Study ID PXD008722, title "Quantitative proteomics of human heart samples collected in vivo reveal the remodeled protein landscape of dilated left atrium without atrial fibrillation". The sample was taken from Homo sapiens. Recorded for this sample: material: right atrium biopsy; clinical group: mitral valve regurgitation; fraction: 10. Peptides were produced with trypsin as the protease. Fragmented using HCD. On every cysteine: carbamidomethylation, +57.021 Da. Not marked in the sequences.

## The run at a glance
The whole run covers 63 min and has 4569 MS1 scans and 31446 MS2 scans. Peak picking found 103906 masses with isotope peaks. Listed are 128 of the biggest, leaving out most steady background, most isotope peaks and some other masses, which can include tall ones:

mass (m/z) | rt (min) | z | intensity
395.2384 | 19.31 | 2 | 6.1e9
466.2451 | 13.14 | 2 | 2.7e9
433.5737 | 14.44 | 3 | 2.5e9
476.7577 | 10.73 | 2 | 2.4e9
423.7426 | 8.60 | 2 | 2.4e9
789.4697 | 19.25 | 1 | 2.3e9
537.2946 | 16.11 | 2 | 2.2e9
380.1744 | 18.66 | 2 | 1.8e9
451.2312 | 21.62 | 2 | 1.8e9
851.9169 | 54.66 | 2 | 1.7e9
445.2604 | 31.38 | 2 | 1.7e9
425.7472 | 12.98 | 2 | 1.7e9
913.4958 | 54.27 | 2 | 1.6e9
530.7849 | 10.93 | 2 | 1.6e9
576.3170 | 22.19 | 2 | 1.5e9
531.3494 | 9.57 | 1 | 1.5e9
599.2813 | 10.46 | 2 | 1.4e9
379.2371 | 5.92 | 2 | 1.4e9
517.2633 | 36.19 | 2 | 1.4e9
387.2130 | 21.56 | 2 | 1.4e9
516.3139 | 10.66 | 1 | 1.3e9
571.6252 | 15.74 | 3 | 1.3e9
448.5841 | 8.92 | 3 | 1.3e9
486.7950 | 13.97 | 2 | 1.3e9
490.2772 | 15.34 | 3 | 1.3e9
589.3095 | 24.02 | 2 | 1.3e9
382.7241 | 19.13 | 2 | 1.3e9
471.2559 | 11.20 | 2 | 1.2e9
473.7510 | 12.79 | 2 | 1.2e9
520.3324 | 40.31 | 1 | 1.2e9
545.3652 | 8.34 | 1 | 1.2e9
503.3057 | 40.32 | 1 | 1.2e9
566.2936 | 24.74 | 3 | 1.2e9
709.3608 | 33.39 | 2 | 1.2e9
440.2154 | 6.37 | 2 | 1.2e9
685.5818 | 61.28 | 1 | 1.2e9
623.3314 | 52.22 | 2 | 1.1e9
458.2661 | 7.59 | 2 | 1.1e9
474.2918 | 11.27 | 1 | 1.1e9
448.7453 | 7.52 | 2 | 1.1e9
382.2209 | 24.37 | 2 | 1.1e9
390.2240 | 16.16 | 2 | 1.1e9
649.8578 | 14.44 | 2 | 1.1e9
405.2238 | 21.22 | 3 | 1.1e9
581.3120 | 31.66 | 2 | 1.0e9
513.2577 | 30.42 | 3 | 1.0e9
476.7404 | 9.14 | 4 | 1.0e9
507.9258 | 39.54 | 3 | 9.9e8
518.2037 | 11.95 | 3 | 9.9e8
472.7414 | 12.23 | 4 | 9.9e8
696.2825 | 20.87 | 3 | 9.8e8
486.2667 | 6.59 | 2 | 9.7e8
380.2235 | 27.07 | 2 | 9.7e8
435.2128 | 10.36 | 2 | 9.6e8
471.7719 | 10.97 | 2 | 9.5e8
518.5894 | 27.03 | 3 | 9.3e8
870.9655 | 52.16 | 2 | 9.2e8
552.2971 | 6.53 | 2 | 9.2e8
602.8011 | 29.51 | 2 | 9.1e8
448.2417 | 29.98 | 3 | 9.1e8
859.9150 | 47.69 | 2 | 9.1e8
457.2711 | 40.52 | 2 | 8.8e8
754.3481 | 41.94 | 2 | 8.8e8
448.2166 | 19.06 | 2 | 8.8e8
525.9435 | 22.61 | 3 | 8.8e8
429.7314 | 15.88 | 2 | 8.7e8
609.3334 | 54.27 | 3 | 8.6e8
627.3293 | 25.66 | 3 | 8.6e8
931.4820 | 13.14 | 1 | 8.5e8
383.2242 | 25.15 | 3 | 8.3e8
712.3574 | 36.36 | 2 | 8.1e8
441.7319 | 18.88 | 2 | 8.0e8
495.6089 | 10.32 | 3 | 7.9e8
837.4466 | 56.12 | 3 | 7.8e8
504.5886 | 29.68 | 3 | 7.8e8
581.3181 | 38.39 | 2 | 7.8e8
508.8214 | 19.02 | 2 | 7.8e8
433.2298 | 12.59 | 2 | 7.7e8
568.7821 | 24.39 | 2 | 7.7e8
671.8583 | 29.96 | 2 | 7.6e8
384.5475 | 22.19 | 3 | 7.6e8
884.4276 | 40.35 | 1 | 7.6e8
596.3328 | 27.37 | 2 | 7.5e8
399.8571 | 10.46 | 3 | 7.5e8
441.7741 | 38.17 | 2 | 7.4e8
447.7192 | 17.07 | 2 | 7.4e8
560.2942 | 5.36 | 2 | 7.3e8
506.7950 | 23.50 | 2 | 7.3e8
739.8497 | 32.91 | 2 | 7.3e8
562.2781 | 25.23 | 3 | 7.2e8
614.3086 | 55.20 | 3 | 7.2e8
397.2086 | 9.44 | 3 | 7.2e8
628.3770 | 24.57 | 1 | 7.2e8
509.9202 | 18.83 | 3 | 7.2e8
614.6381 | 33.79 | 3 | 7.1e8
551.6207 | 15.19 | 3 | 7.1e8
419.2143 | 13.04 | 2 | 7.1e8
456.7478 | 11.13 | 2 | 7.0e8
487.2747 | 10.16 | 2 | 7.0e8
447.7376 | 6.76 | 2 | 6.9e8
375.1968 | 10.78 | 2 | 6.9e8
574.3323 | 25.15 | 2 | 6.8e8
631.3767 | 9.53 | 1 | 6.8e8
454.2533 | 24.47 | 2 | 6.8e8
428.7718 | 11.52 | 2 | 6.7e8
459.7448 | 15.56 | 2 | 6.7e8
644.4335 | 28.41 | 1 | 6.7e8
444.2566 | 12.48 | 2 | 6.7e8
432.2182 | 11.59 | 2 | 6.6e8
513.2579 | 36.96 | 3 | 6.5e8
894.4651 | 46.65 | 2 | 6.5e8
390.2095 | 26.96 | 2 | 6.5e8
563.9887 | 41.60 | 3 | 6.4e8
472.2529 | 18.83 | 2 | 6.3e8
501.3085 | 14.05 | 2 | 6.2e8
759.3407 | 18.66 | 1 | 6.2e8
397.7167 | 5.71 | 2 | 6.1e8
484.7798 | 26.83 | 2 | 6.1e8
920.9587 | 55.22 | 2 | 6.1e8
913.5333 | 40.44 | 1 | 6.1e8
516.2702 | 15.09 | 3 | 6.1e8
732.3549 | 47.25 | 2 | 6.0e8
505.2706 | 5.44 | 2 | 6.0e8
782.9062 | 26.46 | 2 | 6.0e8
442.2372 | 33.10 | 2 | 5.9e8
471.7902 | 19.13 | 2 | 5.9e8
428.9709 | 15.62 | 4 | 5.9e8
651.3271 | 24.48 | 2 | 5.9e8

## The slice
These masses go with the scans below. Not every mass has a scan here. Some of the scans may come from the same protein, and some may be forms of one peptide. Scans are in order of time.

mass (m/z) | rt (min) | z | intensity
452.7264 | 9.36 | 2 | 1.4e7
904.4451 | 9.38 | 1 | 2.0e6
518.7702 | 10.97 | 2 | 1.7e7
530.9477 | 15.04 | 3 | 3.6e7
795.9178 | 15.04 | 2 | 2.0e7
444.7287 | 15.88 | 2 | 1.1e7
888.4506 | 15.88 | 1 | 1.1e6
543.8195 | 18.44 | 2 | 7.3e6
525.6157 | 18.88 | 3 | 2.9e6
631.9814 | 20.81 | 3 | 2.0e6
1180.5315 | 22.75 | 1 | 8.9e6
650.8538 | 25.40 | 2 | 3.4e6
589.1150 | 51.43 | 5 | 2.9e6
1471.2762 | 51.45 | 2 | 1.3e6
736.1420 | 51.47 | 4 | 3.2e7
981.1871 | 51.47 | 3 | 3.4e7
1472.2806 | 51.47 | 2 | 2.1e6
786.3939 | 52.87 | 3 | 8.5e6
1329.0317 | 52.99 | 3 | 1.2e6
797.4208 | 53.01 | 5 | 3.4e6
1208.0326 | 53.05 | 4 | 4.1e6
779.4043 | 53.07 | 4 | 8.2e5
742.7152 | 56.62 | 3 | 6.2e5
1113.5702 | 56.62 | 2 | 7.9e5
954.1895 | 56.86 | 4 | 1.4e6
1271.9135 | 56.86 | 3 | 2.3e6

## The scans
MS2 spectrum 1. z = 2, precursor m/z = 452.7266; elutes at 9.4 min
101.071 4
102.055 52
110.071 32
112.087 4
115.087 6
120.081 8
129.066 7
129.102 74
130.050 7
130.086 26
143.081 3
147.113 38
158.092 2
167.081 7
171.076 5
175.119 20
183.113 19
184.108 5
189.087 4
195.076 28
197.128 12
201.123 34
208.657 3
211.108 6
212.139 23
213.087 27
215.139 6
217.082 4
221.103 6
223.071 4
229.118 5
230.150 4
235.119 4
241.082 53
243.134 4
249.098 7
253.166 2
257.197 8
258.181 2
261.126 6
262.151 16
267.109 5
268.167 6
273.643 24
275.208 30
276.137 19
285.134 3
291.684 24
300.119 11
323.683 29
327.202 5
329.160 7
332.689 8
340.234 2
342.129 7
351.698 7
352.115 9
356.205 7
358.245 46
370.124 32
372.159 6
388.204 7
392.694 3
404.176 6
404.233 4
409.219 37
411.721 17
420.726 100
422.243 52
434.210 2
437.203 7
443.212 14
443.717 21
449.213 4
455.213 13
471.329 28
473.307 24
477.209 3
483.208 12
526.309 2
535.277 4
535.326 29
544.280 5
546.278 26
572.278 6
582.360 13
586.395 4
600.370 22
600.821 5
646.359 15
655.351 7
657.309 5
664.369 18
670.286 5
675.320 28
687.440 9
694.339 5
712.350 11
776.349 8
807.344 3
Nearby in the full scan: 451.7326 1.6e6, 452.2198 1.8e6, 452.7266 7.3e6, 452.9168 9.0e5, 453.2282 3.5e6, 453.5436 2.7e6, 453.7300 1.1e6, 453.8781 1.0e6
Assigned peaks:
- immonium Q, 101.071
- immonium E, 102.055
- y1-H2O, 129.102
- y1-NH3, 130.086
- y1, 147.113
- a2, 213.087
- b2-H2O, 223.071
- b2, 241.082
- y2-H2O, 257.197
- y2-NH3, 258.181
- y4++, 268.167
- y2, 275.208
- y5-H2O++, 323.683
- y5++, 332.689
- a3, 342.129
- b3-H2O, 352.115
- y3-CH4SO, 358.245
- b3, 370.124
- y6-H2O++, 388.204
- y3-H2O, 404.233
- prec-CH4SO++, 420.726
- y3, 422.243
- prec-H2O++, 443.717
- a4, 455.213
- y4-CH4SO, 471.329
- b4, 483.208
- y4, 535.326
- y5-CH4SO, 600.370
- y5-H2O, 646.359
- y5, 664.369
- b6-CH4SO, 694.339
First choice: (-17.03)-QEEIM(+15.99)KK [99%]
Protein: Caveolae-associated protein 4 (CAVIN4, Q5BKX8)

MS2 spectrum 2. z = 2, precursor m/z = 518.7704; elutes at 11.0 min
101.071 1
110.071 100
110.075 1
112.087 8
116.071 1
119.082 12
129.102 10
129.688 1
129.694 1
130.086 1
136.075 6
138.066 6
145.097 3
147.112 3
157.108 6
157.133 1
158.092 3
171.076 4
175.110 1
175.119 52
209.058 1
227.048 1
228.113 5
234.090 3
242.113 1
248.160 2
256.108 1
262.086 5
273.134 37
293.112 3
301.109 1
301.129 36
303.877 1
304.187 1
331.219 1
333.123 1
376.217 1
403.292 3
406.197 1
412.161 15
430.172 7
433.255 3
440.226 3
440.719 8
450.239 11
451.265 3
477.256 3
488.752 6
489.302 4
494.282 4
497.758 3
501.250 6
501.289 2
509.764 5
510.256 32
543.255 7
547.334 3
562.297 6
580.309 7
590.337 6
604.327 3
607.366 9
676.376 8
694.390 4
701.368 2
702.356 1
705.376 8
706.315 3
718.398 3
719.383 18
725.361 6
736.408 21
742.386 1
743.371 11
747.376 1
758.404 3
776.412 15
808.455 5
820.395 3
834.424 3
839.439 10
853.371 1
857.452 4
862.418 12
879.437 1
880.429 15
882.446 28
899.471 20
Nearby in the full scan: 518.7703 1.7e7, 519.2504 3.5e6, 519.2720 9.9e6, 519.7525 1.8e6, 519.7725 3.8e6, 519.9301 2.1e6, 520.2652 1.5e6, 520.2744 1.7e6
Assigned peaks:
- immonium H, 110.071
- immonium R-NH3, 112.087
- immonium Y, 136.075
- y1-H2O, 157.108
- y1-NH3, 158.092
- y1, 175.119
- a2, 273.134
- internal YE, 293.112
- b2, 301.129
- y4++, 304.187
- y2, 331.219
- internal YEL, 406.197
- b3-H2O, 412.161
- b3, 430.172
- internal LYR, 433.255
- y6++, 450.239
- y3-NH3, 477.256
- y3, 494.282
- prec-H2O++, 509.764
- prec-NH3++, 510.256
- b4, 543.255
- internal ELYR, 562.297
- y4-NH3, 590.337
- y4, 607.366
- b5, 706.315
- y5-H2O, 718.398
- y5-NH3, 719.383
- y5, 736.408
- a6, 834.424
- b6, 862.418
- y6-NH3, 882.446
- y6, 899.471
First choice: HYELYRR [99%]
Protein: Septin-10 (SEPTIN10, Q9P0V9) (or a close relative)
Probably co-isolated: TCATDLQTK [z=2] - y1 147.112, y2 248.160, b2 262.086, b3 333.123, y3 376.217, y4 489.302, y5 604.327, y6 705.376, y7 776.412

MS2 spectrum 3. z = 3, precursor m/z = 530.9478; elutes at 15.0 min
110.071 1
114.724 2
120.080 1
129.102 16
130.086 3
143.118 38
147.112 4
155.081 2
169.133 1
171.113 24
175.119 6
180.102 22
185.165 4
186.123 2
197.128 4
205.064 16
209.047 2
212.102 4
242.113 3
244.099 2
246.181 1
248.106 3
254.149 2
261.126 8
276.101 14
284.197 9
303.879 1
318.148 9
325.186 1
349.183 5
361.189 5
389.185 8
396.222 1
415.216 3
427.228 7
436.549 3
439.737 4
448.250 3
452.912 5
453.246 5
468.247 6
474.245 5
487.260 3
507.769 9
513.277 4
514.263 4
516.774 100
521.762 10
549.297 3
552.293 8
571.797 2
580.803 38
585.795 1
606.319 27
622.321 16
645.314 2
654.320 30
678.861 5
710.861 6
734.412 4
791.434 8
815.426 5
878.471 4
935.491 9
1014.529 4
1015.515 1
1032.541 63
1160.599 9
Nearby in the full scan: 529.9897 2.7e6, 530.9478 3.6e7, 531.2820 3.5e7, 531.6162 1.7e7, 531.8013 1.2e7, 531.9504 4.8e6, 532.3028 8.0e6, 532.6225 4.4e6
Assigned peaks:
- a2, 143.118
- internal PG, 155.081
- b2, 171.113
- y1, 175.119
- internal GK, 186.123
- internal M(+15.99)G, 205.064
- internal PGS, 242.113
- internal IM(+15.99), 261.126
- internal M(+15.99)GA, 276.101
- b3, 284.197
- internal IM(+15.99)G, 318.148
- y3, 349.183
- internal IM(+15.99)GA, 389.185
- y8++, 396.222
- internal PGSGK, 427.228
- y14+++, 436.549
- y9++, 439.737
- y4, 448.250
- y10++, 468.247
- y15+++, 474.245
- y11-H2O++, 507.769
- y11++, 516.774
- y5, 549.297
- y12++, 552.293
- y13-H2O++, 571.797
- y13++, 580.803
- y6, 606.319
- y14-CH4SO++, 622.321
- y14-H2O++, 645.314
- y14++, 654.320
- y15-CH4SO++, 678.861
- y15++, 710.861
- y7, 734.412
- y8, 791.434
- y9, 878.471
- y10, 935.491
- y11-H2O, 1014.529
- y11-NH3, 1015.515
- y11, 1032.541
- y13, 1160.599
First choice: AVIM(+15.99)GAPGSGKGTVSSR [99%]
Protein: GTP:AMP phosphotransferase AK3, mitochondrial (AK3, Q9UIJ7)

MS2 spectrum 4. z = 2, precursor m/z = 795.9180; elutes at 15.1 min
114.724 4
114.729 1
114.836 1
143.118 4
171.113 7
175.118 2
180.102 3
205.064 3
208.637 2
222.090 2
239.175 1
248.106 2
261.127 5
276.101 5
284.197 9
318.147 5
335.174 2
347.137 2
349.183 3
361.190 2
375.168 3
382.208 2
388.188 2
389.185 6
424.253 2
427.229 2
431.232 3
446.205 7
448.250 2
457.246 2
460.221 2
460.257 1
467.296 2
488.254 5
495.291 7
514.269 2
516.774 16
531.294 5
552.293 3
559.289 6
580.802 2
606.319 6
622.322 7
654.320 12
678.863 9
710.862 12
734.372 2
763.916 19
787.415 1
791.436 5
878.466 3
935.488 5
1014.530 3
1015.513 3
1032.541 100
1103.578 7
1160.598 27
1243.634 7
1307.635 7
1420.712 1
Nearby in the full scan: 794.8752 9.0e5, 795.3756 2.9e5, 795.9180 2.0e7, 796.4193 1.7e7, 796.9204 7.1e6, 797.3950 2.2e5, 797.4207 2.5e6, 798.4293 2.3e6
Same neutral mass as scan 3, in a different charge state and at about the same time. Shared peaks include scan 3's y10, y11, y11++, y12++, y13, y13++, y14++ and y15++.
Assigned peaks:
- a2, 143.118
- b2, 171.113
- y1, 175.118
- internal M(+15.99)G, 205.064
- internal IM(+15.99), 261.127
- internal M(+15.99)GA, 276.101
- b3, 284.197
- internal IM(+15.99)G, 318.147
- y3, 349.183
- internal IM(+15.99)GA, 389.185
- b5-CH4SO, 424.253
- internal PGSGK, 427.229
- b4, 431.232
- y4, 448.250
- a5, 460.257
- b5, 488.254
- b6-CH4SO, 495.291
- y11++, 516.774
- a6, 531.294
- y12++, 552.293
- b6, 559.289
- y13++, 580.802
- y6, 606.319
- y14-CH4SO++, 622.322
- y14++, 654.320
- y15-CH4SO++, 678.863
- y15++, 710.862
- prec-CH4SO++, 763.916
- y8, 791.436
- y9, 878.466
- y10, 935.488
- y11-H2O, 1014.530
- y11-NH3, 1015.513
- y11, 1032.541
- y12, 1103.578
- y13, 1160.598
- y14-CH4SO, 1243.634
- y14, 1307.635
- y15, 1420.712
First choice: AVIM(+15.99)GAPGSGKGTVSSR [99%]
Protein: GTP:AMP phosphotransferase AK3, mitochondrial (AK3, Q9UIJ7)

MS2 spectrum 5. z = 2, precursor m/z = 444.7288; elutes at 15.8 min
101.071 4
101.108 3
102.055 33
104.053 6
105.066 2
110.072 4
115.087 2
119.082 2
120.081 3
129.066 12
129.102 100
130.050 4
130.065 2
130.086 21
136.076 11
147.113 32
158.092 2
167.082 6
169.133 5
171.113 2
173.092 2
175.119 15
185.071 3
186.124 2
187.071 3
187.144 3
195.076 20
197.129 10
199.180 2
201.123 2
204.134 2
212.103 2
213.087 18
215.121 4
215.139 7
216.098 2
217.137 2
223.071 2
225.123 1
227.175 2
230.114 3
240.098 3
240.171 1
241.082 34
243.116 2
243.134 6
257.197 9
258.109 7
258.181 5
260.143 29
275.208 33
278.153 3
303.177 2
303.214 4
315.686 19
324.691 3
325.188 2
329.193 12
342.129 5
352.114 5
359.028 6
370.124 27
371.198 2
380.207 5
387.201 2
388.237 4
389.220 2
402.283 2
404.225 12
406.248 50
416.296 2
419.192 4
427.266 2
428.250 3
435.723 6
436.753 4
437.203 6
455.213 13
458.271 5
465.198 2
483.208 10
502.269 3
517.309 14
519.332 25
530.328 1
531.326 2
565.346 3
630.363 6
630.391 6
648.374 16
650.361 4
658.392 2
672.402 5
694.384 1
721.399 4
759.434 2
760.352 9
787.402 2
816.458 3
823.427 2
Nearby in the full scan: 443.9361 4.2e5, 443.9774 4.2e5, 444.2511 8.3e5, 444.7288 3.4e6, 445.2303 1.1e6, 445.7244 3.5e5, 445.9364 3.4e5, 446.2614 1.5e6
Against scan 1, the neutral mass is about 16.00 Da lighter. Shared peaks include scan 1's b2, b3, b4, y1 and y2. Moved by the same mass, divided by the ion's charge: that scan's y3 to 406.248, y4 to 519.332, y5 to 648.374, y5++ to 324.691.
Assigned peaks:
- immonium Q, 101.071
- immonium K, 101.108
- immonium E, 102.055
- immonium M, 104.053
- y1-H2O, 129.102
- y1-NH3, 130.086
- y1, 147.113
- a2, 213.087
- internal EI-CO, 215.139
- b2-H2O, 223.071
- internal EI-H2O, 225.123
- b2, 241.082
- internal EI, 243.134
- y2-H2O, 257.197
- y2-NH3, 258.181
- internal MK, 260.143
- y2, 275.208
- y5-H2O++, 315.686
- y5++, 324.691
- a3, 342.129
- b3-H2O, 352.114
- b3, 370.124
- y6-H2O++, 380.207
- y3-H2O, 388.237
- y3-NH3, 389.220
- y3, 406.248
- prec-H2O++, 435.723
- a4, 455.213
- b4-H2O, 465.198
- b4, 483.208
- internal EIMK, 502.269
- y4, 519.332
- y5-H2O, 630.363
- y5, 648.374
First choice: (-17.03)-QEEIMKK [99%]
Protein: Caveolae-associated protein 4 (CAVIN4, Q5BKX8)

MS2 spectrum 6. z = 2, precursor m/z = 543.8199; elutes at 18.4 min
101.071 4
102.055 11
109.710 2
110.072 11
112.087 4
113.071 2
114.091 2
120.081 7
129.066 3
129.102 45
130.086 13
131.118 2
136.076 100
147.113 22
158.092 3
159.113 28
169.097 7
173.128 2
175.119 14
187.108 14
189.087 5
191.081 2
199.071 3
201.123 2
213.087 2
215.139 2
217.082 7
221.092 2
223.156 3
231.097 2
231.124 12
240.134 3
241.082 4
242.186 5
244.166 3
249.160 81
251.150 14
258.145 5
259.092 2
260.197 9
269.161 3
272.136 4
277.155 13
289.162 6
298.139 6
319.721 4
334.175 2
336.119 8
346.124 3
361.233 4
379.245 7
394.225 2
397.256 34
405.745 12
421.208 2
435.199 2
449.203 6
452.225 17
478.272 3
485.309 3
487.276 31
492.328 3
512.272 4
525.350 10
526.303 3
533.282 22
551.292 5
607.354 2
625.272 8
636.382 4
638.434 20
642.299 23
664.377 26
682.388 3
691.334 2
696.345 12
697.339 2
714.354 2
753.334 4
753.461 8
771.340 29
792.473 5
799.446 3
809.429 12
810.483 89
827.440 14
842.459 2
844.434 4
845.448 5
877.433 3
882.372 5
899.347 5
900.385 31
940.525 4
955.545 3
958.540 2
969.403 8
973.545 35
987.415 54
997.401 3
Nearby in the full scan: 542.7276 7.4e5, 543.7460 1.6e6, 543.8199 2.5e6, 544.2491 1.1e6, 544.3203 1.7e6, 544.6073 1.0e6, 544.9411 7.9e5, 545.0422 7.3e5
Assigned peaks:
- immonium H, 110.072
- y1-H2O, 129.102
- y1-NH3, 130.086
- immonium Y, 136.076
- y1, 147.113
- internal YG, 221.092
- internal HL-CO, 223.156
- y2-H2O, 242.186
- a2, 249.160
- internal HL, 251.150
- y2, 260.197
- b2, 277.155
- y5++, 319.721
- b3, 334.175
- internal YGD, 336.119
- y3-H2O, 379.245
- y3, 397.256
- y7++, 405.745
- a4, 421.208
- b4, 449.203
- y8-H2O++, 478.272
- y8++, 487.276
- internal LKHL, 492.328
- y4, 525.350
- y5, 638.434
- y6, 753.461
- y7-H2O, 792.473
- a7, 799.446
- b7-H2O, 809.429
- y7, 810.483
- b7, 827.440
- b8, 940.525
- y8, 973.545
First choice: LYGDLKHLK [99%]
Protein: Succinate dehydrogenase [ubiquinone] flavoprotein subunit, mitochondrial (SDHA, P31040)

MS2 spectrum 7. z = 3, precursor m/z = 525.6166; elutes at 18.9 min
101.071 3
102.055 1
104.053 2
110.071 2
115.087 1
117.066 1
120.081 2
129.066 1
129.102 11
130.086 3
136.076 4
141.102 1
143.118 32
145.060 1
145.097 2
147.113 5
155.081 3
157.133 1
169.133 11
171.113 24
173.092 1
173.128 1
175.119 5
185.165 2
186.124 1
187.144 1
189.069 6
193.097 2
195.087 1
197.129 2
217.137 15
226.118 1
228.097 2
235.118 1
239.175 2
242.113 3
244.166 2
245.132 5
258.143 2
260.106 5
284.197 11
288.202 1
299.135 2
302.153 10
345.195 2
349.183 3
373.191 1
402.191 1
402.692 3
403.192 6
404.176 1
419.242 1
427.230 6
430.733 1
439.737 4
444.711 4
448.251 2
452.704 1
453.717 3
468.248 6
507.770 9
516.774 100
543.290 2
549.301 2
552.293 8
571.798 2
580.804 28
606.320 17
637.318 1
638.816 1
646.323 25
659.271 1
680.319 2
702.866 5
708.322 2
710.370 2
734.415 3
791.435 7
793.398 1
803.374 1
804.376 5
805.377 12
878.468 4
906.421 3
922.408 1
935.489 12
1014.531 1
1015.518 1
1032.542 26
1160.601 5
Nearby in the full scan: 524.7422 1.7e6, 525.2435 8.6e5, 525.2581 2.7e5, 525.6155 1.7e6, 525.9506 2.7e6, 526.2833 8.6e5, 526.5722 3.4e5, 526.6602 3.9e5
Relative to scan 4, this peptide measures about 15.99 Da lighter. Shared peaks include that scan's y8, y9, y10, y11, y11++, y12++, y13 and y13++. Moved by the same mass, divided by the ion's charge: that scan's b6 to 543.290, y14++ to 646.323, y15++ to 702.866.
Assigned peaks:
- internal GA-CO, 101.071
- immonium M, 104.053
- internal GS-CO, 117.066
- internal GA, 129.066
- a2, 143.118
- internal GS, 145.060
- internal PG, 155.081
- b2, 171.113
- y1, 175.119
- internal GK, 186.124
- internal MG, 189.069
- internal IM-CO, 217.137
- internal GAP, 226.118
- internal PGS, 242.113
- internal IM, 245.132
- internal GTV, 258.143
- internal MGA, 260.106
- b3, 284.197
- internal PGSG, 299.135
- internal IMG, 302.153
- y3, 349.183
- internal IMGA, 373.191
- internal PGSGK, 427.230
- y9-H2O++, 430.733
- y9++, 439.737
- y4, 448.251
- y10++, 468.248
- y11-H2O++, 507.770
- y11++, 516.774
- b6, 543.290
- y5, 549.301
- y12++, 552.293
- y13-H2O++, 571.798
- y13++, 580.804
- y6, 606.320
- y14-H2O++, 637.318
- y14++, 646.323
- y15++, 702.866
- y7, 734.415
- y8, 791.435
- y9, 878.468
- y10, 935.489
- y11-H2O, 1014.531
- y11-NH3, 1015.518
- y11, 1032.542
- y13, 1160.601
First choice: AVIMGAPGSGKGTVSSR [99%]
Protein: GTP:AMP phosphotransferase AK3, mitochondrial (AK3, Q9UIJ7)

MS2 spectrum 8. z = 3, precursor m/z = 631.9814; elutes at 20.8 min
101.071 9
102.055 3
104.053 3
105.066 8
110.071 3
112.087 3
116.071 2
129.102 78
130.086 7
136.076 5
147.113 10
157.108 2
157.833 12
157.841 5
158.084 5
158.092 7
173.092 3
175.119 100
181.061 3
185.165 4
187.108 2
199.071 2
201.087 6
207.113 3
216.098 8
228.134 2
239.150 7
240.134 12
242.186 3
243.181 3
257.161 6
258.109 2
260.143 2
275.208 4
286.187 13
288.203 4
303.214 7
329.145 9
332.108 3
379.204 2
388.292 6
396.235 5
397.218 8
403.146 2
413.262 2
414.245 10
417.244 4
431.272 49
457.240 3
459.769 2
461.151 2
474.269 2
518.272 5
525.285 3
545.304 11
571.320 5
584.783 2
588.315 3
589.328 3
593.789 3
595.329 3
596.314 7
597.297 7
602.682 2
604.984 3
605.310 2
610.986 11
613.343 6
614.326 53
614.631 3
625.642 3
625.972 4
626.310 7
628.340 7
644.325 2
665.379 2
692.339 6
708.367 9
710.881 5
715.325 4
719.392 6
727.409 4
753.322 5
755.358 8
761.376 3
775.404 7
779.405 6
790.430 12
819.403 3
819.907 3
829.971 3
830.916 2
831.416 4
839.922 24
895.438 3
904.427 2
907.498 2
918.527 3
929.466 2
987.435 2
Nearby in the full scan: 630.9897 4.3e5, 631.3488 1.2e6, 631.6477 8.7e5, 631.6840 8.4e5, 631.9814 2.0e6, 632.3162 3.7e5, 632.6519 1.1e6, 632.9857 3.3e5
Assigned peaks:
- immonium Q, 101.071
- immonium E, 102.055
- immonium R-NH3, 112.087
- immonium Y, 136.076
- y1-H2O, 157.108
- y1-NH3, 158.092
- y1, 175.119
- b2-NH3, 199.071
- b2, 216.098
- y3, 417.244
- y4, 545.304
- b10-H2O++, 584.783
- b10++, 593.789
- prec-H2O+++, 625.972
- prec-NH3+++, 626.310
- y5, 708.367
- y11++, 710.881
- y12++, 775.404
- y6, 779.405
- y13-H2O++, 830.916
- y13-NH3++, 831.416
- y13++, 839.922
- y14-NH3++, 895.438
- y7, 907.498
- b8, 987.435
First choice: SQEELREDKAYQLER [99%]
Protein: Afadin (AFDN, P55196)

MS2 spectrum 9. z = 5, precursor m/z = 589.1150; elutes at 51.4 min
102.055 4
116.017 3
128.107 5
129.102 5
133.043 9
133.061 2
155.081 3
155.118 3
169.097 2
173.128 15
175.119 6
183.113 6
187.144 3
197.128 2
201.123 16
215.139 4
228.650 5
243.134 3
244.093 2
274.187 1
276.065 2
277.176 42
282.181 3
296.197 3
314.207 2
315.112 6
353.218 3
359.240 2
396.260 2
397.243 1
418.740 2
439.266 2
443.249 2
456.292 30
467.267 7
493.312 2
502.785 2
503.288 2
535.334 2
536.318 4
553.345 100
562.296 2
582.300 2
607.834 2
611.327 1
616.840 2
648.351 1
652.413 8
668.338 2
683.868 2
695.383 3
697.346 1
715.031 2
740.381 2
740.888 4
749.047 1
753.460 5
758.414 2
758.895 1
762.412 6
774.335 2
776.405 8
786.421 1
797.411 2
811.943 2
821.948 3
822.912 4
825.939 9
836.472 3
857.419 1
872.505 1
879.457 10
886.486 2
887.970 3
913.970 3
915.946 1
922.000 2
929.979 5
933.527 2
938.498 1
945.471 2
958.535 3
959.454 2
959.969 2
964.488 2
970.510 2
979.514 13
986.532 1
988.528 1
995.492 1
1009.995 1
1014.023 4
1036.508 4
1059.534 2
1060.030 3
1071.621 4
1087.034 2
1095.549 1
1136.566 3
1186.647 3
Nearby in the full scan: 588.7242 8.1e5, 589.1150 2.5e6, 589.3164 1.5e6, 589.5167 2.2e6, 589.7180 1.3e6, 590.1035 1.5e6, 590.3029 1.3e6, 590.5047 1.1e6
Assigned peaks:
- immonium E, 102.055
- immonium C(cam), 133.043
- internal PA, 169.097
- a2, 173.128
- y1, 175.119
- b2-H2O, 183.113
- internal TL-CO, 187.144
- internal PV, 197.128
- b2, 201.123
- internal TL, 215.139
- y4++, 228.650
- internal LE, 243.134
- internal NE, 244.093
- internal DC, 276.065
- y5++, 277.176
- internal PAI, 282.181
- b3-H2O, 296.197
- b3, 314.207
- y3, 359.240
- y4-NH3, 439.266
- b4, 443.249
- y4, 456.292
- b9++, 536.318
- y5, 553.345
- internal LEYR, 562.296
- y6, 652.413
- y7, 753.460
- b6, 762.412
- b15++, 886.486
- b16++, 922.000
- b8, 958.535
- b17-H2O++, 970.510
- b17++, 979.514
- b18++, 1059.534
- b18++ 13C, 1060.030
- b9, 1071.621
- b20-H2O++, 1136.566
- b10, 1186.647
First choice: VTLEYRPVIDKTLNEADCATVPPAIR [99%]
Protein: Succinate dehydrogenase [ubiquinone] flavoprotein subunit, mitochondrial (SDHA, P31040)

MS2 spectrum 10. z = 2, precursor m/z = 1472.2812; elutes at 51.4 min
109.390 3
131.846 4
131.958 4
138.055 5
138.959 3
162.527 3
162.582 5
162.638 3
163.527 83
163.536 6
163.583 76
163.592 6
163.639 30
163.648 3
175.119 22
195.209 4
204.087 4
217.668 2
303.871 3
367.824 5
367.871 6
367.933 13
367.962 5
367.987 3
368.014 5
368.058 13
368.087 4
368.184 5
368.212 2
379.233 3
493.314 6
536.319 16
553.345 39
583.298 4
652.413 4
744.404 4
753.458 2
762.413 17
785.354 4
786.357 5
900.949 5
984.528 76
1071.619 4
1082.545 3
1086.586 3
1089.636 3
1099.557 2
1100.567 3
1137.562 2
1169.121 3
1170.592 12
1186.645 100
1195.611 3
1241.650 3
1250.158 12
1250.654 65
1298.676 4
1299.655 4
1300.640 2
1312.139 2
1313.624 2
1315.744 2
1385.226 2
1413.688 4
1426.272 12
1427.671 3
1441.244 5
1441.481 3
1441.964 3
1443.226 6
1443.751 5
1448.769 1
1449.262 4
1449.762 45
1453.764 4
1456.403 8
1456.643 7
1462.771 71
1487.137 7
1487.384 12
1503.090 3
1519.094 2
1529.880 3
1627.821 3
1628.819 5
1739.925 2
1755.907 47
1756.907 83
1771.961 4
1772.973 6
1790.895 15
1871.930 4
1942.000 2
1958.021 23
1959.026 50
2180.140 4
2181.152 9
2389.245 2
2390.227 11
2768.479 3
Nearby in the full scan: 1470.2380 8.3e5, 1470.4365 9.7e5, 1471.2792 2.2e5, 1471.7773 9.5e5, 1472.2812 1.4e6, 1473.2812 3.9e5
Assigned peaks:
- y1, 175.119
- internal PPAI, 379.233
- y5-NH3, 536.319
- y5, 553.345
- y6, 652.413
- b6-H2O, 744.404
- y7, 753.458
- b6, 762.413
- y9, 984.528
- b9, 1071.619
- y10, 1099.557
- y10 13C, 1100.567
- y11, 1170.592
- b10, 1186.645
- y22-NH3++, 1241.650
- y22++, 1250.158
- y22++ 13C, 1250.654
- y13, 1413.688
- prec-NH3++, 1462.771
- y15, 1627.821
- y15 13C, 1628.819
- y16, 1755.907
- y16 13C, 1756.907
- b15, 1771.961
- b15 13C, 1772.973
- b17, 1958.021
- b17 13C, 1959.026
- y20, 2180.140
- y20 13C, 2181.152
First choice: VTLEYRPVIDKTLNEADCATVPPAIR at M+2 [99%]
Protein: Succinate dehydrogenase [ubiquinone] flavoprotein subunit, mitochondrial (SDHA, P31040)

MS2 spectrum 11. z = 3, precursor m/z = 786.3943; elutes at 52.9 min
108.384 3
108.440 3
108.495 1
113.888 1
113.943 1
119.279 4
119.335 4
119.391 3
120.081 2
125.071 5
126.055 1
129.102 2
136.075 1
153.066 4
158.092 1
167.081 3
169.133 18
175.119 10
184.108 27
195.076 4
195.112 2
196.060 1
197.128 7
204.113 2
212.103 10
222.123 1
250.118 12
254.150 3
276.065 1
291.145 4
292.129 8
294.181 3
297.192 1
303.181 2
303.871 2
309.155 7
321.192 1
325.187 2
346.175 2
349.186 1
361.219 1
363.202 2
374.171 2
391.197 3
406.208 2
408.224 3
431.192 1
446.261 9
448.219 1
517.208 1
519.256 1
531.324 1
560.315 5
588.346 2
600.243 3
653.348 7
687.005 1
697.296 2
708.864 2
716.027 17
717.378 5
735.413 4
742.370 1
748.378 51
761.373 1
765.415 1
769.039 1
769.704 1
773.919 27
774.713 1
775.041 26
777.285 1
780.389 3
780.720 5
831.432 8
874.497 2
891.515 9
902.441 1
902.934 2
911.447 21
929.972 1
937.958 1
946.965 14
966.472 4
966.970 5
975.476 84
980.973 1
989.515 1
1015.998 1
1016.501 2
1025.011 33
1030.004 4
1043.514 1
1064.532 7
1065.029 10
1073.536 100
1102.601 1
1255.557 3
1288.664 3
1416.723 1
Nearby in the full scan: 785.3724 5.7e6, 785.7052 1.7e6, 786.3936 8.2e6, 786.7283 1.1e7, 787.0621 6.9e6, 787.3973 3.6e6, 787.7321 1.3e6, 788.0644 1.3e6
Assigned peaks:
- immonium F, 120.081
- y1-NH3, 158.092
- internal PV-CO, 169.133
- y1, 175.119
- a2, 184.108
- b2-NH3, 195.076
- internal PP, 195.112
- internal PV, 197.128
- b2, 212.103
- internal PVG, 254.150
- internal CD, 276.065
- b3-H2O, 291.145
- b3-NH3, 292.129
- internal PPV, 294.181
- b3, 309.155
- internal PVGA, 325.187
- y3, 361.219
- b4-NH3, 391.197
- b4, 408.224
- y8++, 446.261
- b5-NH3, 448.219
- internal CDLQ, 517.208
- b6-NH3, 519.256
- y5, 531.324
- y10++, 560.315
- y6, 588.346
- internal PVGACD, 600.243
- y12++, 653.348
- y13-NH3++, 708.864
- y20+++, 716.027
- y13++, 717.378
- y7, 735.413
- y21+++, 748.378
- y14++, 773.919
- prec-H2O+++, 780.389
- prec-NH3+++, 780.720
- y15++, 831.432
- y8-NH3, 874.497
- y8, 891.515
- y16-H2O++, 902.441
- y16-NH3++, 902.934
- y16++, 911.447
- y17-H2O++, 937.958
- y17++, 946.965
- y18-H2O++, 966.472
- y18-NH3++, 966.970
- y18++, 975.476
- y9-NH3, 989.515
- y19-H2O++, 1015.998
- y19-NH3++, 1016.501
- y19++, 1025.011
- y20-H2O++, 1064.532
- y20-NH3++, 1065.029
- y20++, 1073.536
- y10-NH3, 1102.601
- y12-NH3, 1288.664
- y13-NH3, 1416.723
First choice: NPPVGACDLQGELDRFGGISVR [99%]
Protein: Nucleoside diphosphate-linked moiety X motif 6 (NUDT6, P53370)

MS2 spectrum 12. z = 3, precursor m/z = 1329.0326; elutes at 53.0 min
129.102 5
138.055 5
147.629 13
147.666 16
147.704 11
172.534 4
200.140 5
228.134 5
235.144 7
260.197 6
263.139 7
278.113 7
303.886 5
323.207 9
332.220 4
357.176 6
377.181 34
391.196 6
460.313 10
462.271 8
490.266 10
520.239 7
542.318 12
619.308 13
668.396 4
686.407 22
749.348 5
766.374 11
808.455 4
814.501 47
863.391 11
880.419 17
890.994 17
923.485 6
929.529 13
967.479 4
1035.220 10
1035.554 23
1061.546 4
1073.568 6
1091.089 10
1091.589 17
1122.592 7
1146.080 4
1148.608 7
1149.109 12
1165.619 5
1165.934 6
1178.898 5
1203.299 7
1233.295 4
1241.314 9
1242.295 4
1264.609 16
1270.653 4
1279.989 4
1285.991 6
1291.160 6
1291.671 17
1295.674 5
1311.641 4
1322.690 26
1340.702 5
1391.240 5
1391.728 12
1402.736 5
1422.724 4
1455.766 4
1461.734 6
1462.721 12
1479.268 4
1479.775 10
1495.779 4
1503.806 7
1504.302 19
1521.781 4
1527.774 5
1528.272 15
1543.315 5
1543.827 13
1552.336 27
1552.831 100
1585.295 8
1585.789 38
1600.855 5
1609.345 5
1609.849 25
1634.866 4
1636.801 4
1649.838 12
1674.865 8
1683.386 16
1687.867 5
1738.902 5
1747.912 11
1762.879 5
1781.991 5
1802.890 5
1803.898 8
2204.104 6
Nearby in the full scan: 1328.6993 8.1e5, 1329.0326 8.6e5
Assigned peaks:
- y1-H2O, 129.102
- internal NI-CO, 200.140
- internal NI, 228.134
- a2, 235.144
- y2, 260.197
- b2, 263.139
- internal YN, 278.113
- internal PPK, 323.207
- internal NIE, 357.176
- b3, 377.181
- internal YNI, 391.196
- y4, 460.313
- a4, 462.271
- b4, 490.266
- internal YNIE, 520.239
- b5, 619.308
- y6-H2O, 668.396
- y6, 686.407
- b6-NH3, 749.348
- b6, 766.374
- y7, 814.501
- b7-NH3, 863.391
- b7, 880.419
- y15++, 890.994
- y8, 929.529
- y19++, 1091.089
- y19++ 13C, 1091.589
- y20++, 1148.608
- y20++ 13C, 1149.109
- y23++, 1291.160
- y23++ 13C, 1291.671
- prec-NH3+++, 1322.690
- y24++, 1340.702
- y25++, 1391.240
- b12, 1402.736
- b26-NH3++, 1461.734
- y27++, 1503.806
- y27++ 13C, 1504.302
- b27++, 1527.774
- b27++ 13C, 1528.272
- y28-H2O++, 1543.315
- y28-NH3++, 1543.827
- y28++, 1552.336
- y13-H2O, 1552.831
- b28++, 1585.295
- b28++ 13C, 1585.789
- y29++, 1609.345
- y29++ 13C, 1609.849
- b15, 1687.867
- y31-NH3++, 1738.902
- b16, 1802.890
- b32-H2O++, 1803.898
First choice: VYNIEFNPPKTVGIDDLTGEPLIQREDDKPETVIK at M+2 [95%]
Protein: GTP:AMP phosphotransferase AK3, mitochondrial (AK3, Q9UIJ7)

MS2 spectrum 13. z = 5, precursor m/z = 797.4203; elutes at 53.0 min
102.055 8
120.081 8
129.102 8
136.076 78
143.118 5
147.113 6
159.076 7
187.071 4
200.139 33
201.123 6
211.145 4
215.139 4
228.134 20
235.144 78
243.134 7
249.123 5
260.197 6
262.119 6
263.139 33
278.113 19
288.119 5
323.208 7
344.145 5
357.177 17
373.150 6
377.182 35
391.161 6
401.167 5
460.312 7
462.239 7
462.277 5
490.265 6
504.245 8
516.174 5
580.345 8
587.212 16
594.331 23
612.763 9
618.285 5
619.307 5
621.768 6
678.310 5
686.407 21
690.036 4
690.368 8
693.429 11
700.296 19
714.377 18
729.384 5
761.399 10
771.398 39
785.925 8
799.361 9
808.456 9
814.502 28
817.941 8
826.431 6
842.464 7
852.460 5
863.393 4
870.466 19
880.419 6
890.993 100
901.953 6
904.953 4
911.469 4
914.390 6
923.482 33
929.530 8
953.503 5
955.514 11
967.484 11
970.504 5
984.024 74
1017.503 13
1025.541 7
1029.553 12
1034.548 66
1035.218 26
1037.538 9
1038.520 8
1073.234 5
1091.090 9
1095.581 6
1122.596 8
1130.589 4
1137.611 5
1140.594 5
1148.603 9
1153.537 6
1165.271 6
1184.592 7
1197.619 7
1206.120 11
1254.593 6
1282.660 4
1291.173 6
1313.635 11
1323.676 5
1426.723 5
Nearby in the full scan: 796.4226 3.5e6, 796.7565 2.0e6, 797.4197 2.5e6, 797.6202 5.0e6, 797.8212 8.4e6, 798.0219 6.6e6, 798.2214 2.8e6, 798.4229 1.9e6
Assigned peaks:
- immonium E, 102.055
- immonium F, 120.081
- y1-H2O, 129.102
- immonium Y, 136.076
- y1, 147.113
- internal TG, 159.076
- internal GE, 187.071
- internal NI-CO, 200.139
- internal TV, 201.123
- internal PL, 211.145
- internal LT, 215.139
- internal NI, 228.134
- a2, 235.144
- internal IE, 243.134
- y2, 260.197
- internal FN, 262.119
- b2, 263.139
- internal YN, 278.113
- internal TGE, 288.119
- internal PPK, 323.208
- internal IDD, 344.145
- internal NIE, 357.177
- internal EFN-H2O, 373.150
- b3, 377.182
- internal EFN, 391.161
- internal GIDD, 401.167
- y4, 460.312
- b4, 490.265
- internal NIEF, 504.245
- internal PPKTVG, 580.345
- y15+++, 594.331
- b5, 619.307
- y6, 686.407
- y18+++, 690.036
- y18+++ 13C, 690.368
- y12++, 729.384
- y13++, 785.925
- y7, 814.502
- y14++, 842.464
- b7-NH3, 863.393
- b7, 880.419
- y15++, 890.993
- b16++, 901.953
- y8, 929.530
- y16++, 955.514
- y17++, 984.024
- y18-H2O++, 1025.541
- y18++, 1034.548
- y28+++, 1035.218
- y29+++, 1073.234
- y19++, 1091.090
- y20++, 1148.603
- y31+++, 1165.271
- y21++, 1206.120
- y23-NH3++, 1282.660
- y23++, 1291.173
First choice: VYNIEFNPPKTVGIDDLTGEPLIQREDDKPETVIK [99%]
Protein: GTP:AMP phosphotransferase AK3, mitochondrial (AK3, Q9UIJ7)

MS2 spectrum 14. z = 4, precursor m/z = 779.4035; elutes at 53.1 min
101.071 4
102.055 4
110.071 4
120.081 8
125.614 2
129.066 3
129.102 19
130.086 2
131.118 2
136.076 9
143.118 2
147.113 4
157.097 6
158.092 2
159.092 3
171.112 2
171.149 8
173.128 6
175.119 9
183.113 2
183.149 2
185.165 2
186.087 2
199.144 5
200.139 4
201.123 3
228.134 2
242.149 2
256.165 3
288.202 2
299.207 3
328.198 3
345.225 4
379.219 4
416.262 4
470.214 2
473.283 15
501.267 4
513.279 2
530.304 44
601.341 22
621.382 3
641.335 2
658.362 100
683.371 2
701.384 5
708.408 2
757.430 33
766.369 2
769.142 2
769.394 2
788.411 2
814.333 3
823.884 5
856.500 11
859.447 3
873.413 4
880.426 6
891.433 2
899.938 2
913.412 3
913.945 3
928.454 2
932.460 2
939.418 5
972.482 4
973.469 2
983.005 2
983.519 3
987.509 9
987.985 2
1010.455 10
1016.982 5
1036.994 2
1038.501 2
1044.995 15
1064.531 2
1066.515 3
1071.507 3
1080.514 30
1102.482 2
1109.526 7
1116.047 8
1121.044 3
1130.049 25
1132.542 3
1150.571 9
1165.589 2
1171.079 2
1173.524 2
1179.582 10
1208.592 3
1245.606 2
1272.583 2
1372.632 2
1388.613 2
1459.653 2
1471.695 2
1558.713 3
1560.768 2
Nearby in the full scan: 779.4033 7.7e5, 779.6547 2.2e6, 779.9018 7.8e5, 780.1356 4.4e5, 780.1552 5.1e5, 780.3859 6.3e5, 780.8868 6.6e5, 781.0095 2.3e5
Assigned peaks:
- immonium Q, 101.071
- immonium E, 102.055
- immonium H, 110.071
- immonium F, 120.081
- internal GA, 129.066
- internal VG-CO, 129.102
- immonium Y, 136.076
- internal AV-CO, 143.118
- internal VG, 157.097
- y1-NH3, 158.092
- internal AV, 171.112
- internal VV-CO, 171.149
- internal SI-CO, 173.128
- y1, 175.119
- b2-NH3, 183.113
- internal GAG, 186.087
- internal VV, 199.144
- b2, 200.139
- internal SI, 201.123
- internal VGA, 228.134
- internal AGL, 242.149
- internal VVG, 256.165
- y2, 288.202
- b3, 299.207
- y3-NH3, 328.198
- y3, 345.225
- y9++, 379.219
- y4, 416.262
- y5, 473.283
- b5, 501.267
- y6-NH3, 513.279
- y6, 530.304
- y7, 601.341
- y8-NH3, 641.335
- y8, 658.362
- b7-H2O, 683.371
- b7, 701.384
- y9, 757.430
- y16-NH3++, 769.394
- b8, 788.411
- y10, 856.500
- b9, 859.447
- b17++, 913.945
- y29+++, 972.482
- y20++, 983.005
- b10, 987.509
- b19++, 1044.995
- b20-H2O++, 1071.507
- b20++, 1080.514
- b21-H2O++, 1121.044
- b21++, 1130.049
- b11, 1150.571
- b22-NH3++, 1171.079
- b22++, 1179.582
First choice: AKVSDSISAQYPVVDHEFDAVVVGAGGAGLR [99%]
Protein: Succinate dehydrogenase [ubiquinone] flavoprotein subunit, mitochondrial (SDHA, P31040)

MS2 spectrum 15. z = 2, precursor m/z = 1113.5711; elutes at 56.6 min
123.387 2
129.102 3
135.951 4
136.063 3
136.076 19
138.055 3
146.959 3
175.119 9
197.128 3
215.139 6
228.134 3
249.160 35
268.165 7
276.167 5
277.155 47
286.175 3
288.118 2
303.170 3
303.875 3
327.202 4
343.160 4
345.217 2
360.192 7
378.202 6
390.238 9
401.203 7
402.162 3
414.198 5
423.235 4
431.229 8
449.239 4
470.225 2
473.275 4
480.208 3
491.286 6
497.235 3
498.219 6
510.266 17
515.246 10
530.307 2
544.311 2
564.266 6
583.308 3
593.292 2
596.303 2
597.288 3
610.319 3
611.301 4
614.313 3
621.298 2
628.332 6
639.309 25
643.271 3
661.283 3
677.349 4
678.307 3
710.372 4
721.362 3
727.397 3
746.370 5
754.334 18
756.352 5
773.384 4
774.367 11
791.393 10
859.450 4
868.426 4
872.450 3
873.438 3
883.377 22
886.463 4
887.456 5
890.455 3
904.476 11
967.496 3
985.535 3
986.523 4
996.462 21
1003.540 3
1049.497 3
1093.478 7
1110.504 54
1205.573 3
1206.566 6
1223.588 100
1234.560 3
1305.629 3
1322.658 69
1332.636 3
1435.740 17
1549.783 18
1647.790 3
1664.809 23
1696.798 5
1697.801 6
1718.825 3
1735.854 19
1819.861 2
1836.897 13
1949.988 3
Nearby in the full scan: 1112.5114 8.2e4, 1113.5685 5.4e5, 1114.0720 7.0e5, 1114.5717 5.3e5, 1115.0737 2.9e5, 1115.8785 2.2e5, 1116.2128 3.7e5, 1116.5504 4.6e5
Assigned peaks:
- immonium Y, 136.076
- y1, 175.119
- internal LT-H2O, 197.128
- internal LT, 215.139
- internal NL, 228.134
- a2, 249.160
- internal LTA-H2O, 268.165
- y2, 276.167
- b2, 277.155
- internal LTA, 286.175
- internal TAD, 288.118
- internal NLV, 327.202
- internal DNL, 343.160
- internal YLT-H2O, 360.192
- internal YLT, 378.202
- b3, 390.238
- internal LTAD, 401.203
- internal TADN, 402.162
- internal ADNL, 414.198
- y3, 423.235
- internal YLTA, 449.239
- b4-H2O, 473.275
- b4, 491.286
- y4, 510.266
- b5-H2O, 544.311
- y5-H2O, 621.298
- y5, 639.309
- b6, 677.349
- y6, 754.334
- b7-H2O, 773.384
- b7-NH3, 774.367
- b7, 791.393
- y15++, 868.426
- y7, 883.377
- b8-H2O, 886.463
- b8-NH3, 887.456
- b8, 904.476
- b9-H2O, 985.535
- b9-NH3, 986.523
- y8, 996.462
- b9, 1003.540
- y9-NH3, 1093.478
- y9, 1110.504
- y10-H2O, 1205.573
- y10-NH3, 1206.566
- y10, 1223.588
- y11-NH3, 1305.629
- y11, 1322.658
- y12, 1435.740
- y13, 1549.783
- y14-NH3, 1647.790
- y14, 1664.809
- y15-NH3, 1718.825
- y15, 1735.854
- y16-NH3, 1819.861
- y16, 1836.897
- y17, 1949.988
First choice: IYLTADNLVLNLQ(+0.98)DESFTR [99%]
Protein: Prohibitin-2 (PHB2, Q99623)

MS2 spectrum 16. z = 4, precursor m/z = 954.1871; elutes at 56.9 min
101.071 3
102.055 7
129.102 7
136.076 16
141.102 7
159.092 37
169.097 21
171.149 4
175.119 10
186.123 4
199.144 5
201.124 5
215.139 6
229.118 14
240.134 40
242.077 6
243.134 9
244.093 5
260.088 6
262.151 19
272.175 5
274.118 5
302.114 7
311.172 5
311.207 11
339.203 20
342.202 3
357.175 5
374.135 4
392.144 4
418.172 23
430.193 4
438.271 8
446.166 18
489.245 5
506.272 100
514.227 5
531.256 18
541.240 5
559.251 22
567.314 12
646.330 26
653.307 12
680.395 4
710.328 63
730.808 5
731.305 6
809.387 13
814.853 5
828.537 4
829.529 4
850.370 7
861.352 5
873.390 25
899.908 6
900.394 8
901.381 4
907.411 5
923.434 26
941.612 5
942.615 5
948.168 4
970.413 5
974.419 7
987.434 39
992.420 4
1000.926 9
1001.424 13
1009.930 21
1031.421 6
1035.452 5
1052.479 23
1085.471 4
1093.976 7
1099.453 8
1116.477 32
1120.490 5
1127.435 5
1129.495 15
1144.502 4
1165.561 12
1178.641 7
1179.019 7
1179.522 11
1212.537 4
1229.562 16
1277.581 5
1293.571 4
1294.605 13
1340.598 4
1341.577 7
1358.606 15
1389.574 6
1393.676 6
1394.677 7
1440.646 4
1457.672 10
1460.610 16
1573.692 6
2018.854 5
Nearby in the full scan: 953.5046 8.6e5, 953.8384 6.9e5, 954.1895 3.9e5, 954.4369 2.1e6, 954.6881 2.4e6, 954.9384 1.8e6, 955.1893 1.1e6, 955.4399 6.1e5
Assigned peaks:
- immonium Q, 101.071
- immonium E, 102.055
- immonium Y, 136.076
- internal AP-CO, 141.102
- immonium W, 159.092
- internal AP, 169.097
- internal VV-CO, 171.149
- y1, 175.119
- internal VV, 199.144
- internal VE-CO, 201.124
- internal EL-CO, 215.139
- internal VE, 229.118
- internal APA, 240.134
- b3-H2O, 242.077
- internal EL, 243.134
- internal DQ, 244.093
- b3, 260.088
- y2, 262.151
- internal DW-CO, 274.118
- internal DW, 302.114
- internal APAA, 311.172
- internal PAAV, 339.203
- internal VEL, 342.202
- internal LEN, 357.175
- a4, 418.172
- internal TEQA, 430.193
- internal PAAVV, 438.271
- b4, 446.166
- y4-NH3, 489.245
- y4, 506.272
- a5, 531.256
- b5-H2O, 541.240
- b5, 559.251
- internal PAAVVE, 567.314
- y6-CH4SO, 646.330
- y5, 653.307
- y6, 710.328
- b7, 731.305
- y7, 873.390
- b16-H2O++, 901.381
- y8-CH4SO, 923.434
- y8-NH3, 970.413
- b17++, 974.419
- y8, 987.434
- b18-H2O++, 1000.926
- b18-NH3++, 1001.424
- b18++, 1009.930
- y9-CH4SO, 1052.479
- b20-NH3++, 1085.471
- b20++, 1093.976
- y9-NH3, 1099.453
- y9, 1116.477
- b21-H2O++, 1120.490
- b21++, 1129.495
- y10-CH4SO, 1165.561
- b22++, 1179.019
- b22++ 13C, 1179.522
- y10-NH3, 1212.537
- y10, 1229.562
- y11-CH4SO, 1294.605
- y11-H2O, 1340.598
- y11-NH3, 1341.577
- y11, 1358.606
- y12-CH4SO, 1393.676
- y12-CH4SO 13C, 1394.677
- y12, 1457.672
- b18, 2018.854
First choice: GSDWLGDQDAIHYMTEQAPAAVVELENYGM(+15.99)PFSR [99%]
Protein: Succinate dehydrogenase [ubiquinone] flavoprotein subunit, mitochondrial (SDHA, P31040)

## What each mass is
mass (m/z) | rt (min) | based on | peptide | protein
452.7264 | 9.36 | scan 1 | (-17.03)-QEEIM(+15.99)KK | CAVIN4
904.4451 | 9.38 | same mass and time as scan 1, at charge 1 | (-17.03)-QEEIM(+15.99)KK | CAVIN4
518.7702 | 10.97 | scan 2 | HYELYRR | SEPTIN10 (or a close relative)
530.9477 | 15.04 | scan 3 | AVIM(+15.99)GAPGSGKGTVSSR | AK3
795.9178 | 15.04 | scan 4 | AVIM(+15.99)GAPGSGKGTVSSR | AK3
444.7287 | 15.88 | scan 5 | (-17.03)-QEEIMKK | CAVIN4
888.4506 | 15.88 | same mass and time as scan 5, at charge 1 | (-17.03)-QEEIMKK | CAVIN4
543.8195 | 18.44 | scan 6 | LYGDLKHLK | SDHA
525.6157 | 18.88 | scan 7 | AVIMGAPGSGKGTVSSR | AK3
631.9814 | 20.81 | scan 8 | SQEELREDKAYQLER | AFDN
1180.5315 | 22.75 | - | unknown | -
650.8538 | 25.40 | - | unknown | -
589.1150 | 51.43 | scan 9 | VTLEYRPVIDKTLNEADCATVPPAIR | SDHA
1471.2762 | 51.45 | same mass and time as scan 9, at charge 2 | VTLEYRPVIDKTLNEADCATVPPAIR | SDHA
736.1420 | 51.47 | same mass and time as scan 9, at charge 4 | VTLEYRPVIDKTLNEADCATVPPAIR | SDHA
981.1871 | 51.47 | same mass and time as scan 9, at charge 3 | VTLEYRPVIDKTLNEADCATVPPAIR | SDHA
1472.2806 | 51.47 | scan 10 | VTLEYRPVIDKTLNEADCATVPPAIR at M+2 | SDHA
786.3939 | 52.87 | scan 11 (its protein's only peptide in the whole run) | NPPVGACDLQGELDRFGGISVR | NUDT6 (rests on one peptide)
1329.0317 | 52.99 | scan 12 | VYNIEFNPPKTVGIDDLTGEPLIQREDDKPETVIK at M+2 | AK3
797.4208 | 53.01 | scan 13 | VYNIEFNPPKTVGIDDLTGEPLIQREDDKPETVIK | AK3
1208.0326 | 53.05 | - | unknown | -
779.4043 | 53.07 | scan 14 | AKVSDSISAQYPVVDHEFDAVVVGAGGAGLR | SDHA
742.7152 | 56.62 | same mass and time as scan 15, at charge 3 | IYLTADNLVLNLQ(+0.98)DESFTR | PHB2
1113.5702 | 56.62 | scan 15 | IYLTADNLVLNLQ(+0.98)DESFTR | PHB2
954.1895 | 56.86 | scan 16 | GSDWLGDQDAIHYMTEQAPAAVVELENYGM(+15.99)PFSR | SDHA
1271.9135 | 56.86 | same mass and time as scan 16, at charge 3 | GSDWLGDQDAIHYMTEQAPAAVVELENYGM(+15.99)PFSR | SDHA

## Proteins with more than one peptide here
- Scans 3, 4, 7, 12 and 13: 2 peptides of GTP:AMP phosphotransferase AK3, mitochondrial (AK3, Q9UIJ7). These scans cover residues 10-26 and 137-171 of its 227 residues.
- Scans 6, 9, 10, 14 and 16: 4 peptides of Succinate dehydrogenase [ubiquinone] flavoprotein subunit, mitochondrial (SDHA, P31040). These scans cover residues 45-75, 129-162, 542-550 and 637-662 of its 664 residues.